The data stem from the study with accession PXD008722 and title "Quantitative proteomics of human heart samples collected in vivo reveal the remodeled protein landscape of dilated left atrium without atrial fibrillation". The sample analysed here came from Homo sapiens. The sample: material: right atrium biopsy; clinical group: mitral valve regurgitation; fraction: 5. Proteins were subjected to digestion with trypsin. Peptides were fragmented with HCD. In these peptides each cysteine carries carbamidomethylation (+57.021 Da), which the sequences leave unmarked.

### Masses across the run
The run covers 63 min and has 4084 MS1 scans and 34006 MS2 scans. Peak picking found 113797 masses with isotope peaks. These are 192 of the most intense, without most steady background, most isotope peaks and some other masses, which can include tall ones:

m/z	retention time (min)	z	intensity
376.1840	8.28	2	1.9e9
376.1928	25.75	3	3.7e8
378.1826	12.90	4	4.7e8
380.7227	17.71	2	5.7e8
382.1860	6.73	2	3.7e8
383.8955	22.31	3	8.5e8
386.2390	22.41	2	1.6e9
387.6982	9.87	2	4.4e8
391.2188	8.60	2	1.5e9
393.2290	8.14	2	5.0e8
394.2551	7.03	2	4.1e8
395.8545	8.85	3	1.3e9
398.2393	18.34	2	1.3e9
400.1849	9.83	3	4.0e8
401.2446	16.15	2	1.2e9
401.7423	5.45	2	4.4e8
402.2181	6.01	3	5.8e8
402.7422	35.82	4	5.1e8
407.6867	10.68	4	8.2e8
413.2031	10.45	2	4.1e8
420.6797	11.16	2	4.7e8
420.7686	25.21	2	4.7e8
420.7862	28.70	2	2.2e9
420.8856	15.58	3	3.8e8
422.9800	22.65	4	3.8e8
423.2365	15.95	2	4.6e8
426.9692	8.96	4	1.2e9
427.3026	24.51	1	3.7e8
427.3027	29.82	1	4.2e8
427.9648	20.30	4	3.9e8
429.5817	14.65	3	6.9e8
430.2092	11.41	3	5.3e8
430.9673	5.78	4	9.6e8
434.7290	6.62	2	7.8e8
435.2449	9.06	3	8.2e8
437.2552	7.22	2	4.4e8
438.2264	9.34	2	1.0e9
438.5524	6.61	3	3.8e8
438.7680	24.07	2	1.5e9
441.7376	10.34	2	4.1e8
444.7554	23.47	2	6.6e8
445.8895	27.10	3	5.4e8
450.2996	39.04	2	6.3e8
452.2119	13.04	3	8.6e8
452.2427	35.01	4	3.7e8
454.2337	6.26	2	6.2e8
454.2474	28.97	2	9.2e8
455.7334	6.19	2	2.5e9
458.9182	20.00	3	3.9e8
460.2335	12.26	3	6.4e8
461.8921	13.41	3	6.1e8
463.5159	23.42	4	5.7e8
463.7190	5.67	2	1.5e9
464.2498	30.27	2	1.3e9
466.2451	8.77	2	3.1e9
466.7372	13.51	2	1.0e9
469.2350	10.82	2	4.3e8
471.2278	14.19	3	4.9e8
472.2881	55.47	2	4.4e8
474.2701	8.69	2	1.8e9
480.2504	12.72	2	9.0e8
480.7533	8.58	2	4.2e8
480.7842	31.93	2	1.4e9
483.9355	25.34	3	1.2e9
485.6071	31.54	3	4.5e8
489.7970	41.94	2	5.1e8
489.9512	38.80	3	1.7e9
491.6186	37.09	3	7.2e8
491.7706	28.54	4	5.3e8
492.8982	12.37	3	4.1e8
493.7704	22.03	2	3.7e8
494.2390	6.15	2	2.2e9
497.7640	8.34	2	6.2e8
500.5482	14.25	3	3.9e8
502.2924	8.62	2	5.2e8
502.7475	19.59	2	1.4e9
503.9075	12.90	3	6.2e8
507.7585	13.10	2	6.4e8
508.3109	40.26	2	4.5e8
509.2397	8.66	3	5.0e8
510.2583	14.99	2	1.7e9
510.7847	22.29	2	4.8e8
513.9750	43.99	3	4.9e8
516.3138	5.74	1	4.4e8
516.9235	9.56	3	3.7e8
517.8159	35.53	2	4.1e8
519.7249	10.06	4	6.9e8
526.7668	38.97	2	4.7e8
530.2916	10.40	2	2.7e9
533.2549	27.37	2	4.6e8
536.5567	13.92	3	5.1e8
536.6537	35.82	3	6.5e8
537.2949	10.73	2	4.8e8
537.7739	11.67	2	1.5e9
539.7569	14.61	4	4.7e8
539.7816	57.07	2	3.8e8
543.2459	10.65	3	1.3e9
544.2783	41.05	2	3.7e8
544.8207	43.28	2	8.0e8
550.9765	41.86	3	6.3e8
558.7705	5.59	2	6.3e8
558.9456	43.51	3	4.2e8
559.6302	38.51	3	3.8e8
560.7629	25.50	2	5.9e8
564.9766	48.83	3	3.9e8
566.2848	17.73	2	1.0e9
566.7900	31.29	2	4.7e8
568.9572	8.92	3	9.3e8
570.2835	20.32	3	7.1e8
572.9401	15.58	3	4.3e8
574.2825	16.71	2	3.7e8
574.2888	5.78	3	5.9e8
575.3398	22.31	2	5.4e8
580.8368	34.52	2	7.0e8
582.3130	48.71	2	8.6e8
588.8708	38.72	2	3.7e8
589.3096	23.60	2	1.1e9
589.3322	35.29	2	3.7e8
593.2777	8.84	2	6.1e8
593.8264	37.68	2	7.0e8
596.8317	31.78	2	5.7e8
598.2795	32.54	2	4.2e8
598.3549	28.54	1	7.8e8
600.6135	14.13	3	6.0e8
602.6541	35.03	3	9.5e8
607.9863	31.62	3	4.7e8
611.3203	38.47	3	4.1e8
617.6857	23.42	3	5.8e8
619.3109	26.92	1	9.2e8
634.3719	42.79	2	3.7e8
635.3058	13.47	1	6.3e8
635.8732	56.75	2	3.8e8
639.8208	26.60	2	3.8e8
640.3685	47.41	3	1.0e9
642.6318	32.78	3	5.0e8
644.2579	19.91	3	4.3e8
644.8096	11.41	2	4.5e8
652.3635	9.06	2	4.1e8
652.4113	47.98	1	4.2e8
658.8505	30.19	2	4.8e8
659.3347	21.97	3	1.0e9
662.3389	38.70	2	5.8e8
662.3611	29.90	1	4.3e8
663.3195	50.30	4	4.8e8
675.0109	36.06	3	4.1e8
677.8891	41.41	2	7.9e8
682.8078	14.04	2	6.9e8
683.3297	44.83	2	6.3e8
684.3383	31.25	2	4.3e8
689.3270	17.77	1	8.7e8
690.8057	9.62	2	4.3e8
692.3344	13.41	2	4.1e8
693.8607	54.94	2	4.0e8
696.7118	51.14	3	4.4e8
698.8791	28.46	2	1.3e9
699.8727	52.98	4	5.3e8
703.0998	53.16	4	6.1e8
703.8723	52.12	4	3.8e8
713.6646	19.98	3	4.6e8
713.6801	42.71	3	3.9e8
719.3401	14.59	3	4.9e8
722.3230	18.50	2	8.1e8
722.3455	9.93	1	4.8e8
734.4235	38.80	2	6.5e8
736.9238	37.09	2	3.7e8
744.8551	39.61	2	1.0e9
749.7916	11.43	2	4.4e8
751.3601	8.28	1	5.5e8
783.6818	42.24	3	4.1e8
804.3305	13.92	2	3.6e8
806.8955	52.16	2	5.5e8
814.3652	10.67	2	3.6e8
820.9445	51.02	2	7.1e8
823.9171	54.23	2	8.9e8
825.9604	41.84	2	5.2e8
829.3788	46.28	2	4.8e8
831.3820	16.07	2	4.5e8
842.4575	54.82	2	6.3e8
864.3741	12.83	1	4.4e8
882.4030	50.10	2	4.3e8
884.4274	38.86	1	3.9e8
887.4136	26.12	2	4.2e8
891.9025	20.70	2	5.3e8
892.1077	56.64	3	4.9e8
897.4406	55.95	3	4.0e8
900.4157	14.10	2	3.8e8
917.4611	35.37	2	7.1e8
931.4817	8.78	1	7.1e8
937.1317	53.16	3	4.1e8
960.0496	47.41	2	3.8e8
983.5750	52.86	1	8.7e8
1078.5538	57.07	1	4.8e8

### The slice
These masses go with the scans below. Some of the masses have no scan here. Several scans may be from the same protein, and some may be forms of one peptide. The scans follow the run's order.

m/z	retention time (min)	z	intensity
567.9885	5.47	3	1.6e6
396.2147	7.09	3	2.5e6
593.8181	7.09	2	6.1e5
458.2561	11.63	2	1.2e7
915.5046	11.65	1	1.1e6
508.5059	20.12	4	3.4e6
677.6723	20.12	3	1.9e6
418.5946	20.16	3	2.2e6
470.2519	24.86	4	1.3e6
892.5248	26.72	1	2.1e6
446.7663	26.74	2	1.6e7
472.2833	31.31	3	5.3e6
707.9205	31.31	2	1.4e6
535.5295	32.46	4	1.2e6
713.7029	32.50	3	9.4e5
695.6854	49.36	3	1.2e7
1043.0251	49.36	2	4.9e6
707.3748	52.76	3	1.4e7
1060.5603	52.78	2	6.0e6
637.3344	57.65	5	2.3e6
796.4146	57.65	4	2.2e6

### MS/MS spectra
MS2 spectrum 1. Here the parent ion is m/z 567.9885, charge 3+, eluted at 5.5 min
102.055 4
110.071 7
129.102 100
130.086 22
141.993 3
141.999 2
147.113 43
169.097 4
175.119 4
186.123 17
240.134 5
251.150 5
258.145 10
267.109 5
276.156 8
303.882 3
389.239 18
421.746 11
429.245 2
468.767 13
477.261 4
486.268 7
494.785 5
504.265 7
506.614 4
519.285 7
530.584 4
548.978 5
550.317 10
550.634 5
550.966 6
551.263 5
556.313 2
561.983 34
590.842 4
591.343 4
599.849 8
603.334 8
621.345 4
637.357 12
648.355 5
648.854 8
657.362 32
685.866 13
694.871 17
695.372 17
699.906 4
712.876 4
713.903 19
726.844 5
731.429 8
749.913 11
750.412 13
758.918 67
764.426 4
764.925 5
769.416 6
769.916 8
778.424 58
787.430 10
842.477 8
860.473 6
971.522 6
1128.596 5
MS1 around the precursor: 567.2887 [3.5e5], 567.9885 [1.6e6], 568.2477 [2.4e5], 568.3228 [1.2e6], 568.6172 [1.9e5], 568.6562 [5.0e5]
Labelled peaks:
* 147.11 = y1
* 276.16 = y2
* 389.24 = y3
* 504.27 = y4
* 421.75 = y7^2
* 860.47 = b7
* 494.79 = b8^2
* 599.85 = b10^2
* 657.36 = b11^2
* 713.90 = b12^2
* 778.42 = b13^2
* 129.10 = y1-18
* 130.09 = y1-17
* 258.15 = y2-18
* 621.35 = y10-18^2
* 971.52 = b8-17
* 486.27 = b8-17^2
* 590.84 = b10-18^2
* 591.34 = b10-17^2
* 648.36 = b11-18^2
* 648.85 = b11-17^2
* 769.42 = b13-18^2
* 769.92 = b13-17^2
* 102.06 = a1
* 561.98 = prec-18^3
ID: ELSLFNRKPLDLEK [70%]
Protein: DNA mismatch repair protein Mlh3 (MLH3, Q9UHC1), if the peptide is right

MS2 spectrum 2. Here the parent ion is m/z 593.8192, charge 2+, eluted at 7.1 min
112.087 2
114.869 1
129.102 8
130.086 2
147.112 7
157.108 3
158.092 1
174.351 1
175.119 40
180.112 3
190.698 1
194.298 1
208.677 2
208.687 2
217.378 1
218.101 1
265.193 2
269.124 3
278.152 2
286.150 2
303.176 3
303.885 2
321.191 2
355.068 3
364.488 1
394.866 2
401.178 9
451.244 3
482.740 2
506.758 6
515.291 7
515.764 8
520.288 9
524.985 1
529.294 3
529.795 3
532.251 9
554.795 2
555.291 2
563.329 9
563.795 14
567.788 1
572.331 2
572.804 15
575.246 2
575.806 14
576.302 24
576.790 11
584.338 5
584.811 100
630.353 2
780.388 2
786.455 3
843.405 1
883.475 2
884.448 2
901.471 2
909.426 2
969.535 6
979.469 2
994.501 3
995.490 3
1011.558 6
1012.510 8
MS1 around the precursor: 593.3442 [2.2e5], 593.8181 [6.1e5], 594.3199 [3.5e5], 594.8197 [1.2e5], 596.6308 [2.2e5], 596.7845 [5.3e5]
Labelled peaks:
* 175.12 = y1
* 630.35 = y5
* 786.46 = y6
* 901.47 = y7
* 451.24 = y7^2
* 529.29 = y8^2
* 286.15 = b2
* 401.18 = b3
* 883.48 = b7
* 1012.51 = b8
* 506.76 = b8^2
* 157.11 = y1-18
* 158.09 = y1-17
* 884.45 = y7-17
* 520.29 = y8-18^2
* 269.12 = b2-17
* 994.50 = b8-18
* 995.49 = b8-17
* 584.81 = prec-18^2
* 112.09 = immonium R-17
* 529.80 = y8^2 M+1
ID: ERDRVQVER [98%]
Protein: Peripherin (PRPH, P41219)

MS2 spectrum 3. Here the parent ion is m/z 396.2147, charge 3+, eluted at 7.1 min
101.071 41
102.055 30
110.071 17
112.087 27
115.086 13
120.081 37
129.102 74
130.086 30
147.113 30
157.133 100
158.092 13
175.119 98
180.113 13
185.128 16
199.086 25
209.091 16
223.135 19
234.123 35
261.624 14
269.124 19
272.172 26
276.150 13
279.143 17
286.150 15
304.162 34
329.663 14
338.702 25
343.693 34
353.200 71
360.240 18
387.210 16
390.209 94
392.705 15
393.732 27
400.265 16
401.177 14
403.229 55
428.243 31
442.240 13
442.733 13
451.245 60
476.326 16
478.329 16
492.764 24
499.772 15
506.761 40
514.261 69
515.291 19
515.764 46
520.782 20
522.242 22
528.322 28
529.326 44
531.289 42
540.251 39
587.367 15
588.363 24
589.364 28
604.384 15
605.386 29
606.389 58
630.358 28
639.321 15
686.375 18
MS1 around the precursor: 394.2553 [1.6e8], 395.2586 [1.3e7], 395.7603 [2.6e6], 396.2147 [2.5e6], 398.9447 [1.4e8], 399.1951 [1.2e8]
The same neutral mass as scan 2, at another charge and at about the same time. Recurring here: scan 2's b2, b3, b8^2, y1, y5 and y7^2.
Labelled peaks:
* 175.12 = y1
* 304.16 = y2
* 403.23 = y3
* 531.29 = y4
* 630.36 = y5
* 393.73 = y6^2
* 451.25 = y7^2
* 353.20 = y8^3
* 286.15 = b2
* 401.18 = b3
* 279.14 = b4^2
* 392.71 = b6^2
* 442.24 = b7^2
* 506.76 = b8^2
* 158.09 = y1-17
* 514.26 = y4-17
* 442.73 = y7-17^2
* 520.78 = y8-17^2
* 269.12 = b2-17
* 540.25 = b4-17
* 639.32 = b5-17
* 102.06 = a1
* 390.21 = prec-18^3
* 101.07 = immonium Q
* 112.09 = immonium R-17
ID: ERDRVQVER [99%]
Protein: Peripherin (PRPH, P41219)

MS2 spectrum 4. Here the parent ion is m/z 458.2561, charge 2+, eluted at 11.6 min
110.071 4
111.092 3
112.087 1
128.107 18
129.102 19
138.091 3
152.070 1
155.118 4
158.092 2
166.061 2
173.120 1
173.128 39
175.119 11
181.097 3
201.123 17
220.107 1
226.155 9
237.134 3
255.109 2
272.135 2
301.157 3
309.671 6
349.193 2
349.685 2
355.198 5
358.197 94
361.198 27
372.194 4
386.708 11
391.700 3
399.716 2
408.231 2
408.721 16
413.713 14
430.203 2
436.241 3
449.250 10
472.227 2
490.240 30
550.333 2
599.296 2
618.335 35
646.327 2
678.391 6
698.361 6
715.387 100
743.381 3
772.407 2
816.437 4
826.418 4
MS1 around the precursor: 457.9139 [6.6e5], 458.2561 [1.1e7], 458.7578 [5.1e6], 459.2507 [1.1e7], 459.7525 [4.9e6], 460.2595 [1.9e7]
Labelled peaks:
* 175.12 = y1
* 361.20 = y2
* 490.24 = y3
* 618.34 = y4
* 309.67 = y4^2
* 715.39 = y5
* 358.20 = y5^2
* 816.44 = y6
* 408.72 = y6^2
* 201.12 = b2
* 158.09 = y1-17
* 472.23 = y3-18
* 301.16 = y4-17^2
* 698.36 = y5-17
* 349.19 = y5-18^2
* 349.69 = y5-17^2
* 399.72 = y6-18^2
* 173.13 = a2
* 449.25 = prec-18^2
* 226.16 = PK internal
* 355.20 = PKE internal
* 112.09 = immonium R-17
ID: VTPKEWR [99%]
Protein: Cytochrome c oxidase subunit 7B, mitochondrial (COX7B, P24311)

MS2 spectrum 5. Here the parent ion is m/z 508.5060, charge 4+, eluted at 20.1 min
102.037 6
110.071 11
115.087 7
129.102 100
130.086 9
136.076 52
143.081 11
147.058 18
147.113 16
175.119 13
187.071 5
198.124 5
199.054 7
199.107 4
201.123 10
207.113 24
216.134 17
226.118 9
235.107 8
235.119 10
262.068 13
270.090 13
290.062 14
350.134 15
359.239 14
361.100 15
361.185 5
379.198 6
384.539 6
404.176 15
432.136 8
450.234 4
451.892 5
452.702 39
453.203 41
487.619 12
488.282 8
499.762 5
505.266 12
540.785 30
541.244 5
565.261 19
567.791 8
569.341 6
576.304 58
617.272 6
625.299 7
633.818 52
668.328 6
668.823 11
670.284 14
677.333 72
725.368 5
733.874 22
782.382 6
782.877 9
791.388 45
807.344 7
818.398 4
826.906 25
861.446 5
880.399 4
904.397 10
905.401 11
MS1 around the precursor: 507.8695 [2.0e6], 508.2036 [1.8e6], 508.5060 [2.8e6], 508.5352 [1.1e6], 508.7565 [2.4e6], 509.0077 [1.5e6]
Labelled peaks:
* 175.12 = y1
* 359.24 = y3
* 488.28 = y4
* 505.27 = y8^2
* 540.79 = y9^2
* 576.30 = y10^2
* 384.54 = y10^3
* 633.82 = y11^2
* 677.33 = y12^2
* 451.89 = y12^3
* 733.87 = y13^2
* 791.39 = y14^2
* 826.91 = y15^2
* 216.13 = b2
* 379.20 = b3
* 450.23 = b4
* 565.26 = b5
* 880.40 = b8
* 567.79 = y10-17^2
* 625.30 = y11-17^2
* 668.33 = y12-18^2
* 668.82 = y12-17^2
* 725.37 = y13-17^2
* 782.38 = y14-18^2
* 782.88 = y14-17^2
* 818.40 = y15-17^2
* 198.12 = b2-18
* 199.11 = b2-17
* 361.19 = b3-18
* 115.09 = AA-28 internal
* 143.08 = AA internal
* 187.07 = AD internal
* 201.12 = LS internal
* 207.11 = YA-28 internal
* 235.11 = YA internal
* 350.13 = YAD internal
* 110.07 = immonium H
* 136.08 = immonium Y
ID: SKYADLSDAANRNHEALR [99%]
Protein: Peripherin (PRPH, P41219)

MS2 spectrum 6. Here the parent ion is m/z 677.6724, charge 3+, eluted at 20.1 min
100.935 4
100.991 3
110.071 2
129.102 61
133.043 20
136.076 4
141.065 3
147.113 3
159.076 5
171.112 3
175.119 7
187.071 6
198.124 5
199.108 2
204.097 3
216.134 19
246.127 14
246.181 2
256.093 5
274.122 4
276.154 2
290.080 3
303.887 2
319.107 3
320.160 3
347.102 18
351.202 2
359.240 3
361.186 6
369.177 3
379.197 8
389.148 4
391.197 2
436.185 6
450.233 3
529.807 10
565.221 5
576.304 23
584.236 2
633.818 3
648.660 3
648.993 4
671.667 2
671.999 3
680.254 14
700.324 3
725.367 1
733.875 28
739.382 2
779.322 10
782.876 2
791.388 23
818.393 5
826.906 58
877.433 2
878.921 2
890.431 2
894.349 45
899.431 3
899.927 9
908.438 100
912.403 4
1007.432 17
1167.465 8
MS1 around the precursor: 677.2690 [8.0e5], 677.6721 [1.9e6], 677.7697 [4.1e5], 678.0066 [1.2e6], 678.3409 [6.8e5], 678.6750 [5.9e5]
The same neutral mass as scan 5, in a different charge state and at about the same time. Shared peaks include scan 5's b4, y1, y3, y10^2, y11^2, y13^2, y14^2 and y15^2.
Labelled peaks:
* 175.12 = y1
* 359.24 = y3
* 739.38 = y6
* 576.30 = y10^2
* 633.82 = y11^2
* 733.88 = y13^2
* 791.39 = y14^2
* 826.91 = y15^2
* 908.44 = y16^2
* 648.66 = y17^3
* 216.13 = b2
* 379.20 = b3
* 450.23 = b4
* 725.37 = y13-17^2
* 782.88 = y14-17^2
* 818.39 = y15-17^2
* 899.43 = y16-18^2
* 899.93 = y16-17^2
* 198.12 = b2-18
* 199.11 = b2-17
* 361.19 = b3-18
* 351.20 = a3
* 671.67 = prec-18^3
* 672.00 = prec-17^3
* 159.08 = AD-28 internal
* 187.07 = AD internal
* 110.07 = immonium H
* 136.08 = immonium Y
* 648.99 = y17^3 M+1
ID: SKYADLSDAANRNHEALR [99%]
Protein: Peripherin (PRPH, P41219)

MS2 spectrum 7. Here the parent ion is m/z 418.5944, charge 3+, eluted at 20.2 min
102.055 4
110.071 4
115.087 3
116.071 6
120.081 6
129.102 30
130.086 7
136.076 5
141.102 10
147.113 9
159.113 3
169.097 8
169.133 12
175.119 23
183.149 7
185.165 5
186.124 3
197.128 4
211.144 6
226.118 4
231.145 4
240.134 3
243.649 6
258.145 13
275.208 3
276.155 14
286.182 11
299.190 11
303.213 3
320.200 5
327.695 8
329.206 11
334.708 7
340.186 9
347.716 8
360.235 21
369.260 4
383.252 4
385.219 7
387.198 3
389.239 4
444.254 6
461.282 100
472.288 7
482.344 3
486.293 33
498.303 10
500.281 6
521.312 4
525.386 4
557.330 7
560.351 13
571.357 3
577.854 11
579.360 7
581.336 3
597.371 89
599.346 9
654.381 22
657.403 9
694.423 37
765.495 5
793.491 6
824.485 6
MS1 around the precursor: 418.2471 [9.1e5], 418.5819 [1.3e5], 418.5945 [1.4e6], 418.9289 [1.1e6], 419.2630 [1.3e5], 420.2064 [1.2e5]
Labelled peaks:
* 175.12 = y1
* 303.21 = y2
* 360.24 = y3
* 461.28 = y4
* 231.15 = y4^2
* 560.35 = y5
* 657.40 = y6
* 329.21 = y6^2
* 521.31 = y9^2
* 577.85 = y10^2
* 369.26 = b3
* 482.34 = b4
* 597.37 = b5
* 299.19 = b5^2
* 694.42 = b6
* 347.72 = b6^2
* 793.49 = b7
* 444.25 = y4-17
* 320.20 = y6-18^2
* 579.36 = b5-18
* 185.17 = a2
* 765.50 = a7
* 169.13 = PV-28 internal
* 186.12 = GK internal
* 197.13 = PV internal
* 240.13 = VTG-18 internal
* 258.15 = VTG internal
* 385.22 = RLD internal
* 498.30 = IRLD internal
ID: VIRLDPVTGKR [99%]
Protein: Regucalcin (RGN, Q15493)
Likely interfering peptide: VSNKGLPAPIEK, 3+, precursor 418.25. Ions: y1 147.11, y2 276.16, y3 389.24, y4 486.29, y5 557.33, b6 599.35, y6 654.38, y8 824.49

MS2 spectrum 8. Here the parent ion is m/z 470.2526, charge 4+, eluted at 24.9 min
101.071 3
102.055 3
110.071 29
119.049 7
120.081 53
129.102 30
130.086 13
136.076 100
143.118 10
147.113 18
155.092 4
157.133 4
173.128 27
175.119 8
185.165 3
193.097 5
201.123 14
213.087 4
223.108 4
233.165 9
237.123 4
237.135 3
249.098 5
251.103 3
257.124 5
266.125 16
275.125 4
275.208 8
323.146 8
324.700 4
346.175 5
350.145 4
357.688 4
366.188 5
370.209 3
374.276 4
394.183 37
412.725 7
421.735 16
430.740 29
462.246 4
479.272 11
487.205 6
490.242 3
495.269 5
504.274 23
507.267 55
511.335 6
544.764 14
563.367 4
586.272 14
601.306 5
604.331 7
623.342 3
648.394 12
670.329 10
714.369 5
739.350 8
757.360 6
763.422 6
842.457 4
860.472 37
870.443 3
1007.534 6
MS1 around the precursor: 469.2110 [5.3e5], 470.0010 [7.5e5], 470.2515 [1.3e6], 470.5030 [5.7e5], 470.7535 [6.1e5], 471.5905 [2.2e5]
Labelled peaks:
* 147.11 = y1
* 275.21 = y2
* 374.28 = y3
* 511.34 = y4
* 648.39 = y5
* 324.70 = y5^2
* 763.42 = y6
* 860.47 = y7
* 430.74 = y7^2
* 1007.53 = y8
* 504.27 = y8^2
* 604.33 = y10^2
* 495.27 = y12^3
* 266.13 = b2
* 323.15 = b3
* 394.18 = b4
* 507.27 = b5
* 670.33 = b6
* 757.36 = b7
* 870.44 = b8
* 129.10 = y1-18
* 130.09 = y1-17
* 842.46 = y7-18
* 421.74 = y7-18^2
* 249.10 = b2-17
* 490.24 = b5-17
* 739.35 = b7-18
* 366.19 = a4
* 479.27 = a5
* 173.13 = SL-28 internal
* 201.12 = SL internal
* 213.09 = PD internal
* 223.11 = YS-28 internal
* 237.14 = HV internal
* 251.10 = YS internal
* 257.12 = QGA internal
* 275.13 = HH internal
* 350.15 = PDH internal
* 370.21 = QGAL internal
* 487.21 = PDHH internal
* 586.27 = PDHHV internal
* 714.37 = PDHHVK internal
* 101.07 = immonium Q
* 110.07 = immonium H
* 120.08 = immonium F
* 136.08 = immonium Y
ID: HQGALYSLFPDHHVKK as its M+1 isotope [99%]
Protein: Regucalcin (RGN, Q15493)

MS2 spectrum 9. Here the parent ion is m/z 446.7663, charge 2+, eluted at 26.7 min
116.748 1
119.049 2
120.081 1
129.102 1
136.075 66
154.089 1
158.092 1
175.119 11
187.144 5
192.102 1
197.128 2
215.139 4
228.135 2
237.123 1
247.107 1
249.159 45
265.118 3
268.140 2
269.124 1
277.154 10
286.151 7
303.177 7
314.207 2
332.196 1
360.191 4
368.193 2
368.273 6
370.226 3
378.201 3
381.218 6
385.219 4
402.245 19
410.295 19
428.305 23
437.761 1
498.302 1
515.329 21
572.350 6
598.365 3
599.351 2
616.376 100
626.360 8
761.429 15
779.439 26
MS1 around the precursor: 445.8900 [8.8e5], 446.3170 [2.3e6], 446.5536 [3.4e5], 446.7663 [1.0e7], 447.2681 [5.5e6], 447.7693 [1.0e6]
Labelled peaks:
* 175.12 = y1
* 303.18 = y2
* 402.25 = y3
* 515.33 = y4
* 616.38 = y5
* 779.44 = y6
* 277.15 = b2
* 378.20 = b3
* 158.09 = y1-17
* 286.15 = y2-17
* 385.22 = y3-17
* 498.30 = y4-17
* 598.37 = y5-18
* 599.35 = y5-17
* 761.43 = y6-18
* 381.22 = y6-18^2
* 360.19 = b3-18
* 249.16 = a2
* 437.76 = prec-18^2
* 187.14 = TL-28 internal
* 197.13 = TL-18 internal
* 215.14 = TL internal
* 228.14 = VQ internal
* 237.12 = YT-28 internal
* 247.11 = YT-18 internal
* 265.12 = YT internal
* 314.21 = TLV internal
* 136.08 = immonium Y
ID: LYTLVQR [99%]
Protein: Bone morphogenetic protein 10 (BMP10, O95393) (or a close relative)

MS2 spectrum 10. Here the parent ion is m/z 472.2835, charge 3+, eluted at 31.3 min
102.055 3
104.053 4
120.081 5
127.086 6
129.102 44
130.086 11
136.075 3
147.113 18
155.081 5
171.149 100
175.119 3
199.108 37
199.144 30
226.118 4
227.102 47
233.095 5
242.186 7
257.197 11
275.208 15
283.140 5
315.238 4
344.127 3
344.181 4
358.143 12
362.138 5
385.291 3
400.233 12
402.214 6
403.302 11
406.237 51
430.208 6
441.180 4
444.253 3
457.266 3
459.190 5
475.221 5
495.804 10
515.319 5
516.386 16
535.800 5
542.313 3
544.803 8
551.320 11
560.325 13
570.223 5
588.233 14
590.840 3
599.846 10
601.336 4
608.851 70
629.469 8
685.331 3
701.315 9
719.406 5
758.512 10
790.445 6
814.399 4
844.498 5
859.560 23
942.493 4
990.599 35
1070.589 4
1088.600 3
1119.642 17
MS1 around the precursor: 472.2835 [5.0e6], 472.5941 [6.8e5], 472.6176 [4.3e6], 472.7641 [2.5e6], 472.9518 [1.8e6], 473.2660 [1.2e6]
Labelled peaks:
* 147.11 = y1
* 275.21 = y2
* 403.30 = y3
* 516.39 = y4
* 629.47 = y5
* 315.24 = y5^2
* 758.51 = y6
* 859.56 = y7
* 990.60 = y8
* 495.80 = y8^2
* 1119.64 = y9
* 560.33 = y9^2
* 608.85 = y10^2
* 406.24 = y10^3
* 199.14 = b2
* 129.10 = y1-18
* 130.09 = y1-17
* 257.20 = y2-18
* 385.29 = y3-18
* 551.32 = y9-18^2
* 599.85 = y10-18^2
* 171.15 = a2
* 199.11 = PE-28 internal
* 227.10 = PE internal
* 233.10 = MT internal
* 242.19 = LK internal
* 344.13 = EMT-18 internal
* 344.18 = TEI internal
* 358.14 = PEM internal
* 362.14 = EMT internal
* 457.27 = TEIL internal
* 459.19 = PEMT internal
* 475.22 = MTEI internal
* 588.23 = PEMTE internal
* 701.32 = PEMTEI internal
* 102.06 = immonium E
* 104.05 = immonium M
ID: VVPEMTEILKKK [99%]
Protein: Electron transfer flavoprotein subunit alpha, mitochondrial (ETFA, P13804)

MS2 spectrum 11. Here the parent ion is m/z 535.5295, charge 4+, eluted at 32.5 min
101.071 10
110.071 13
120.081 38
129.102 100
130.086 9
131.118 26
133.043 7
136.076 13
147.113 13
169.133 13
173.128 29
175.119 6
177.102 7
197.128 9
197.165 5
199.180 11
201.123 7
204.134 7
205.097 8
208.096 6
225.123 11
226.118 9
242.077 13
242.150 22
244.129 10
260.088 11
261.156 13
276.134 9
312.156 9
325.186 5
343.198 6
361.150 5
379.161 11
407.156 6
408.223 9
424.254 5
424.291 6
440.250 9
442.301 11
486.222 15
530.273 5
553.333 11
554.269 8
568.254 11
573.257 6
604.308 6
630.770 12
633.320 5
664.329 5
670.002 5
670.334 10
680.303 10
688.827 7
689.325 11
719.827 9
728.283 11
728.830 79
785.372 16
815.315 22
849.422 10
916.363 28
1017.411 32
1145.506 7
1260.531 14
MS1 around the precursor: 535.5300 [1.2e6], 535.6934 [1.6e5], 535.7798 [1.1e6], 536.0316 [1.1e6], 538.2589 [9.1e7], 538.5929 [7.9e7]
Labelled peaks:
* 147.11 = y1
* 204.13 = y2
* 261.16 = y3
* 408.22 = y4
* 568.25 = y5
* 728.28 = y6
* 815.32 = y7
* 916.36 = y8
* 1017.41 = y9
* 1145.51 = y10
* 573.26 = y10^2
* 1260.53 = y11
* 630.77 = y11^2
* 680.30 = y12^2
* 728.83 = y13^2
* 486.22 = y13^3
* 785.37 = y14^2
* 849.42 = y15^2
* 633.32 = y17^3
* 242.15 = b2
* 343.20 = b3
* 129.10 = y1-18
* 130.09 = y1-17
* 244.13 = y3-17
* 719.83 = y13-18^2
* 225.12 = b2-17
* 325.19 = b3-18
* 424.25 = b4-18
* 553.33 = b5-17
* 169.13 = PV-28 internal
* 173.13 = TV-28 internal
* 177.10 = FG-28 internal
* 197.13 = PV internal
* 201.12 = TV internal
* 205.10 = FG internal
* 312.16 = PVD internal
* 440.25 = PVDK internal
* 442.30 = TVKL internal
* 101.07 = immonium Q
* 120.08 = immonium F
* 133.04 = immonium C(cam)
ID: LQTVKLPVDKTTSCCFGGK [99%]
Protein: Regucalcin (RGN, Q15493)

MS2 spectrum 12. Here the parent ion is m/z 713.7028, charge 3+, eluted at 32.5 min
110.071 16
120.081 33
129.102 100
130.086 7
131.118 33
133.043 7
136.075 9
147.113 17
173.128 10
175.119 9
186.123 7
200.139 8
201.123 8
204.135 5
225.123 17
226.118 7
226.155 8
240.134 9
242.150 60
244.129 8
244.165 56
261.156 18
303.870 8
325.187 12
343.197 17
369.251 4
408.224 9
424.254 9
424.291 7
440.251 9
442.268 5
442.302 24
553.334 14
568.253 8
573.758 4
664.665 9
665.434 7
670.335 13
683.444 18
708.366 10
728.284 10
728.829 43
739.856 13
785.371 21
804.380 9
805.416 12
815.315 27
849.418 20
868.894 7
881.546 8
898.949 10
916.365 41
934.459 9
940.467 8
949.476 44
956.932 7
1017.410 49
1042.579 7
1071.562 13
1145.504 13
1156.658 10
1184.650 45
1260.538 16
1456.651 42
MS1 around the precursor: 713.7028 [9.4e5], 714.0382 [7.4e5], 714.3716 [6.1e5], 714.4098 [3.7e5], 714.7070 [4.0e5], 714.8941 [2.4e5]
Same neutral mass as scan 11, in a different charge state and at about the same time. The peaks in common include that scan's y7, y8, y9, y10, y11, y13^2, y14^2 and y15^2.
Labelled peaks:
* 147.11 = y1
* 204.14 = y2
* 261.16 = y3
* 408.22 = y4
* 568.25 = y5
* 728.28 = y6
* 815.32 = y7
* 916.37 = y8
* 1017.41 = y9
* 1145.50 = y10
* 1260.54 = y11
* 1456.65 = y13
* 728.83 = y13^2
* 785.37 = y14^2
* 849.42 = y15^2
* 898.95 = y16^2
* 949.48 = y17^2
* 242.15 = b2
* 343.20 = b3
* 442.27 = b4
* 683.44 = b6
* 129.10 = y1-18
* 130.09 = y1-17
* 186.12 = y2-18
* 244.13 = y3-17
* 940.47 = y17-18^2
* 225.12 = b2-17
* 325.19 = b3-18
* 424.25 = b4-18
* 553.33 = b5-17
* 665.43 = b6-18
* 173.13 = TV-28 internal
* 201.12 = TV internal
* 440.25 = PVDK internal
* 442.30 = TVKL internal
* 120.08 = immonium F
* 133.04 = immonium C(cam)
ID: LQTVKLPVDKTTSCCFGGK [99%]
Protein: Regucalcin (RGN, Q15493)

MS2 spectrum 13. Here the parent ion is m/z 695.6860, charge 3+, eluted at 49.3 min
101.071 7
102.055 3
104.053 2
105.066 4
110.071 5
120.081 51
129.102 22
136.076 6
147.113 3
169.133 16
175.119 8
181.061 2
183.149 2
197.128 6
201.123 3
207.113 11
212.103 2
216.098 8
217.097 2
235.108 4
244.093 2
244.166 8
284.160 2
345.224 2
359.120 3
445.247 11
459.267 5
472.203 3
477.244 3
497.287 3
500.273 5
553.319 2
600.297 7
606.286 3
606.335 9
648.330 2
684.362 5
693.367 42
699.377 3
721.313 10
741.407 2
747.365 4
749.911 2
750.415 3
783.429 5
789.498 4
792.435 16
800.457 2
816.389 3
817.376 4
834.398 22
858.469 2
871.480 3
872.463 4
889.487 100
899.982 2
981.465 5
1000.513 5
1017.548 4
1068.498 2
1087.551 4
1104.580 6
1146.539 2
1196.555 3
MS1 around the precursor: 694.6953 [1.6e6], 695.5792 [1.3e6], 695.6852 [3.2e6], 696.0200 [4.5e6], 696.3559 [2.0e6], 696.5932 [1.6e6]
Labelled peaks:
* 175.12 = y1
* 345.22 = y3
* 459.27 = y4
* 606.34 = y5
* 693.37 = y6
* 792.44 = y7
* 889.49 = y8
* 445.25 = y8^2
* 1017.55 = y9
* 1104.58 = y10
* 235.11 = b2
* 477.24 = b4
* 606.29 = b5
* 721.31 = b6
* 834.40 = b7
* 981.47 = b8
* 1068.50 = b9
* 1196.56 = b10
* 871.48 = y8-18
* 872.46 = y8-17
* 1000.51 = y9-17
* 500.27 = y9-18^2
* 1087.55 = y10-17
* 217.10 = b2-18
* 816.39 = b7-18
* 817.38 = b7-17
* 207.11 = a2
* 169.13 = PV-28 internal
* 197.13 = PV internal
* 216.10 = SQ internal
* 244.09 = NE internal
* 284.16 = PVS internal
* 359.12 = NED internal
* 472.20 = NEDL internal
* 101.07 = immonium Q
* 102.06 = immonium E
* 120.08 = immonium F
ID: SFKNEDLFSQPVSFNGLR [99%]
Protein: Bone morphogenetic protein 10 (BMP10, O95393)

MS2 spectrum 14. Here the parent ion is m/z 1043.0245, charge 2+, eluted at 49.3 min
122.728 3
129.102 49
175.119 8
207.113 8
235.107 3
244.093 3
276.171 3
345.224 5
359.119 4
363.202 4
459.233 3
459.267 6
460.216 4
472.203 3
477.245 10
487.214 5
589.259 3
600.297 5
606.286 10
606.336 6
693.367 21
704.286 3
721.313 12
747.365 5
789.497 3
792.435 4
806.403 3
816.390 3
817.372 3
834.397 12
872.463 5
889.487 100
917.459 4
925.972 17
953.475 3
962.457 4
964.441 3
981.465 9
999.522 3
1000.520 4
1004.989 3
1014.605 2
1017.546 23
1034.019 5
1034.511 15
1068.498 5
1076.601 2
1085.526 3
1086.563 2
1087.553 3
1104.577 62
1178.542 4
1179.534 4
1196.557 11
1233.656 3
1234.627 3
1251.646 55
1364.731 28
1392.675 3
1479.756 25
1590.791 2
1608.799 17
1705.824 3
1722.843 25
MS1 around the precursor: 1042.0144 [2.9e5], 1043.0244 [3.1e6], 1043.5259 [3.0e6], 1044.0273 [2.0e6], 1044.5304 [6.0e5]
Same neutral mass as scan 13, in a different charge state and at about the same time. The peaks in common include that scan's y3, y4, y5, y6, y7, y8, y9 and y10.
Labelled peaks:
* 175.12 = y1
* 345.22 = y3
* 459.27 = y4
* 606.34 = y5
* 693.37 = y6
* 792.44 = y7
* 889.49 = y8
* 1017.55 = y9
* 1104.58 = y10
* 1251.65 = y11
* 1364.73 = y12
* 1479.76 = y13
* 1608.80 = y14
* 1722.84 = y15
* 925.97 = y16^2
* 235.11 = b2
* 363.20 = b3
* 477.25 = b4
* 606.29 = b5
* 721.31 = b6
* 834.40 = b7
* 981.47 = b8
* 1068.50 = b9
* 1196.56 = b10
* 1392.68 = b12
* 872.46 = y8-17
* 1000.52 = y9-17
* 1086.56 = y10-18
* 1087.55 = y10-17
* 1234.63 = y11-17
* 1590.79 = y14-18
* 1705.82 = y15-17
* 917.46 = y16-17^2
* 459.23 = b4-18
* 460.22 = b4-17
* 589.26 = b5-17
* 704.29 = b6-17
* 816.39 = b7-18
* 817.37 = b7-17
* 964.44 = b8-17
* 1178.54 = b10-18
* 1179.53 = b10-17
* 207.11 = a2
* 806.40 = a7
* 953.48 = a8
* 1034.02 = prec-18^2
* 1034.51 = prec-17^2
* 244.09 = NE internal
* 276.17 = FK internal
* 359.12 = NED internal
* 472.20 = NEDL internal
* 487.21 = KNED internal
ID: SFKNEDLFSQPVSFNGLR [99%]
Protein: Bone morphogenetic protein 10 (BMP10, O95393)

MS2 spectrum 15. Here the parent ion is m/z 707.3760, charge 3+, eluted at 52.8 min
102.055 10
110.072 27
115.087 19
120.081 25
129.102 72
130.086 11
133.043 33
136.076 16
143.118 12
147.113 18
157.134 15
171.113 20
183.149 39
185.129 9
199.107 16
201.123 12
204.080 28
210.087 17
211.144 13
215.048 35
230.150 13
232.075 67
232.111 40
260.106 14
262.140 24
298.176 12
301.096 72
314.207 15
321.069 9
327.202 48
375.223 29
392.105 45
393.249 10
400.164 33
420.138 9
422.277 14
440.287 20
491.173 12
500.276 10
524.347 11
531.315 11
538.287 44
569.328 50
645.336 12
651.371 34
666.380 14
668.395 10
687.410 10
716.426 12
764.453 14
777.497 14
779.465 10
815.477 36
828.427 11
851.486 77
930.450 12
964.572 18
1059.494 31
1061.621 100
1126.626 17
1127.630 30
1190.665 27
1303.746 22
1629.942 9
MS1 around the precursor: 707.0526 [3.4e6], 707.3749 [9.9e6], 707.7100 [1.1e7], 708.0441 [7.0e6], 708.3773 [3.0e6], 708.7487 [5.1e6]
Labelled peaks:
* 147.11 = y1
* 262.14 = y2
* 375.22 = y3
* 538.29 = y4
* 651.37 = y5
* 764.45 = y6
* 851.49 = y7
* 964.57 = y8
* 1061.62 = y9
* 531.32 = y9^2
* 1190.67 = y10
* 1303.75 = y11
* 716.43 = y12^2
* 1629.94 = y14
* 815.48 = y14^2
* 232.08 = b2
* 392.11 = b3
* 491.17 = b4
* 930.45 = b8
* 1059.49 = b9
* 129.10 = y1-18
* 130.09 = y1-17
* 204.08 = a2
* 171.11 = PT-28 internal
* 183.15 = PI-28 internal
* 199.11 = PT internal
* 201.12 = IS internal
* 211.14 = PI internal
* 230.15 = TK internal
* 232.11 = CV-28 internal
* 260.11 = CV internal
* 298.18 = VPT internal
* 314.21 = ISI internal
* 321.07 = CC internal
* 327.20 = PTK internal
* 420.14 = CCV internal
* 440.29 = PTKL internal
* 524.35 = PISIL internal
* 569.33 = PTKLE internal
* 666.38 = PTKLEP internal
* 687.41 = PISILY internal
* 102.06 = immonium E
* 133.04 = immonium C(cam)
* 136.08 = immonium Y
ID: ACCVPTKLEPISILYLDK [99%]
Protein: Bone morphogenetic protein 10 (BMP10, O95393)

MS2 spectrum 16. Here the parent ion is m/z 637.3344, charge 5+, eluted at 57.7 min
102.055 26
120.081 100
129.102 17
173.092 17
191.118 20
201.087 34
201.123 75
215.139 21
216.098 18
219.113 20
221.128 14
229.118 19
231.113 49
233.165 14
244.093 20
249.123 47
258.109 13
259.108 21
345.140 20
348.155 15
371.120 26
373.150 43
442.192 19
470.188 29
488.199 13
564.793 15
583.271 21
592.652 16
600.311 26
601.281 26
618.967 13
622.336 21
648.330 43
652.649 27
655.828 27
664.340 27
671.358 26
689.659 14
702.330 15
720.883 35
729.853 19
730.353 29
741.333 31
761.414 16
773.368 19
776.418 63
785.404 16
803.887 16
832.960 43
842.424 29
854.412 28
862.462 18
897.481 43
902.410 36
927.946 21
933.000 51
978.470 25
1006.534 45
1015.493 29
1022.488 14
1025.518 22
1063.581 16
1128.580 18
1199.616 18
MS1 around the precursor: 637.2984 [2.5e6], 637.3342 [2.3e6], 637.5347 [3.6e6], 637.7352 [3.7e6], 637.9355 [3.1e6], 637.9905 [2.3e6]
Labelled peaks:
* 741.33 = y6
* 1025.52 = y9
* 776.42 = y14^2
* 832.96 = y15^2
* 897.48 = y16^2
* 933.00 = y17^2
* 622.34 = y17^3
* 1006.53 = y18^2
* 671.36 = y18^3
* 488.20 = b5
* 601.28 = b6
* 129.10 = y1-18
* 371.12 = b4-18
* 470.19 = b5-18
* 583.27 = b6-18
* 102.06 = a1
* 216.10 = SGA internal
* 258.11 = GAE internal
* 345.14 = SGAE internal
* 348.16 = FAE internal
* 120.08 = immonium F
ID: ESGDVLLSGAEIFAELGEVIKGVKPAHCEK [90%]
Protein: Ketimine reductase mu-crystallin (CRYM, Q14894)
Likely interfering peptide: DLNELQALIEAHFENR, 3+, precursor 637.99. Ions: b2 229.12, y5 702.33, y6 773.37, y7 902.41, y8 1015.49, y9 1128.58, y10 1199.62

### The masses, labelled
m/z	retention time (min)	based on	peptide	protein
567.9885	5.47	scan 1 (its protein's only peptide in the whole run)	ELSLFNRKPLDLEK (uncertain)	MLH3, if the peptide is right (rests on one peptide)
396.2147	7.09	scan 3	ERDRVQVER	PRPH
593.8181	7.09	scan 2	ERDRVQVER	PRPH
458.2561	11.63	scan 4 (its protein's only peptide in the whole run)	VTPKEWR	COX7B (rests on one peptide)
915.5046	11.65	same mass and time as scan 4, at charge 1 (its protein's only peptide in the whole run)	VTPKEWR	COX7B (rests on one peptide)
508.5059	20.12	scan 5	SKYADLSDAANRNHEALR	PRPH
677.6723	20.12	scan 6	SKYADLSDAANRNHEALR	PRPH
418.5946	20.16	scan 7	VIRLDPVTGKR	RGN
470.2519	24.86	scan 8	HQGALYSLFPDHHVKK as its M+1 isotope	RGN
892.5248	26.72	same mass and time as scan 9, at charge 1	LYTLVQR	BMP10 (or a close relative)
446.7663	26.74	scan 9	LYTLVQR	BMP10 (or a close relative)
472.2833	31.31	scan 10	VVPEMTEILKKK	ETFA
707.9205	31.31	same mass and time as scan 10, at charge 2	VVPEMTEILKKK	ETFA
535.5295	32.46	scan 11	LQTVKLPVDKTTSCCFGGK	RGN
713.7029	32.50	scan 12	LQTVKLPVDKTTSCCFGGK	RGN
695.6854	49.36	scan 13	SFKNEDLFSQPVSFNGLR	BMP10
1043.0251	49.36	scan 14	SFKNEDLFSQPVSFNGLR	BMP10
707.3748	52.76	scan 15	ACCVPTKLEPISILYLDK	BMP10
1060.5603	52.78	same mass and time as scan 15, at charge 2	ACCVPTKLEPISILYLDK	BMP10
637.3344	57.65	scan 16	ESGDVLLSGAEIFAELGEVIKGVKPAHCEK	CRYM
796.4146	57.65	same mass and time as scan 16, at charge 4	ESGDVLLSGAEIFAELGEVIKGVKPAHCEK	CRYM

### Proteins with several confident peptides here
- Scans 2, 3, 5 and 6: 2 peptides of Peripherin (PRPH, P41219). These scans cover residues 161-169 and 289-306 of its 470 residues.
- Scans 7, 8, 11 and 12: 3 peptides of Regucalcin (RGN, Q15493). These scans cover residues 130-145 and 224-253 of its 299 residues.
- Scans 9, 13, 14 and 15: 3 peptides of Bone morphogenetic protein 10 (BMP10, O95393). These scans cover residues 107-124, 147-153 and 387-404 of its 424 residues. 1 of the peptides could also come from a close relative.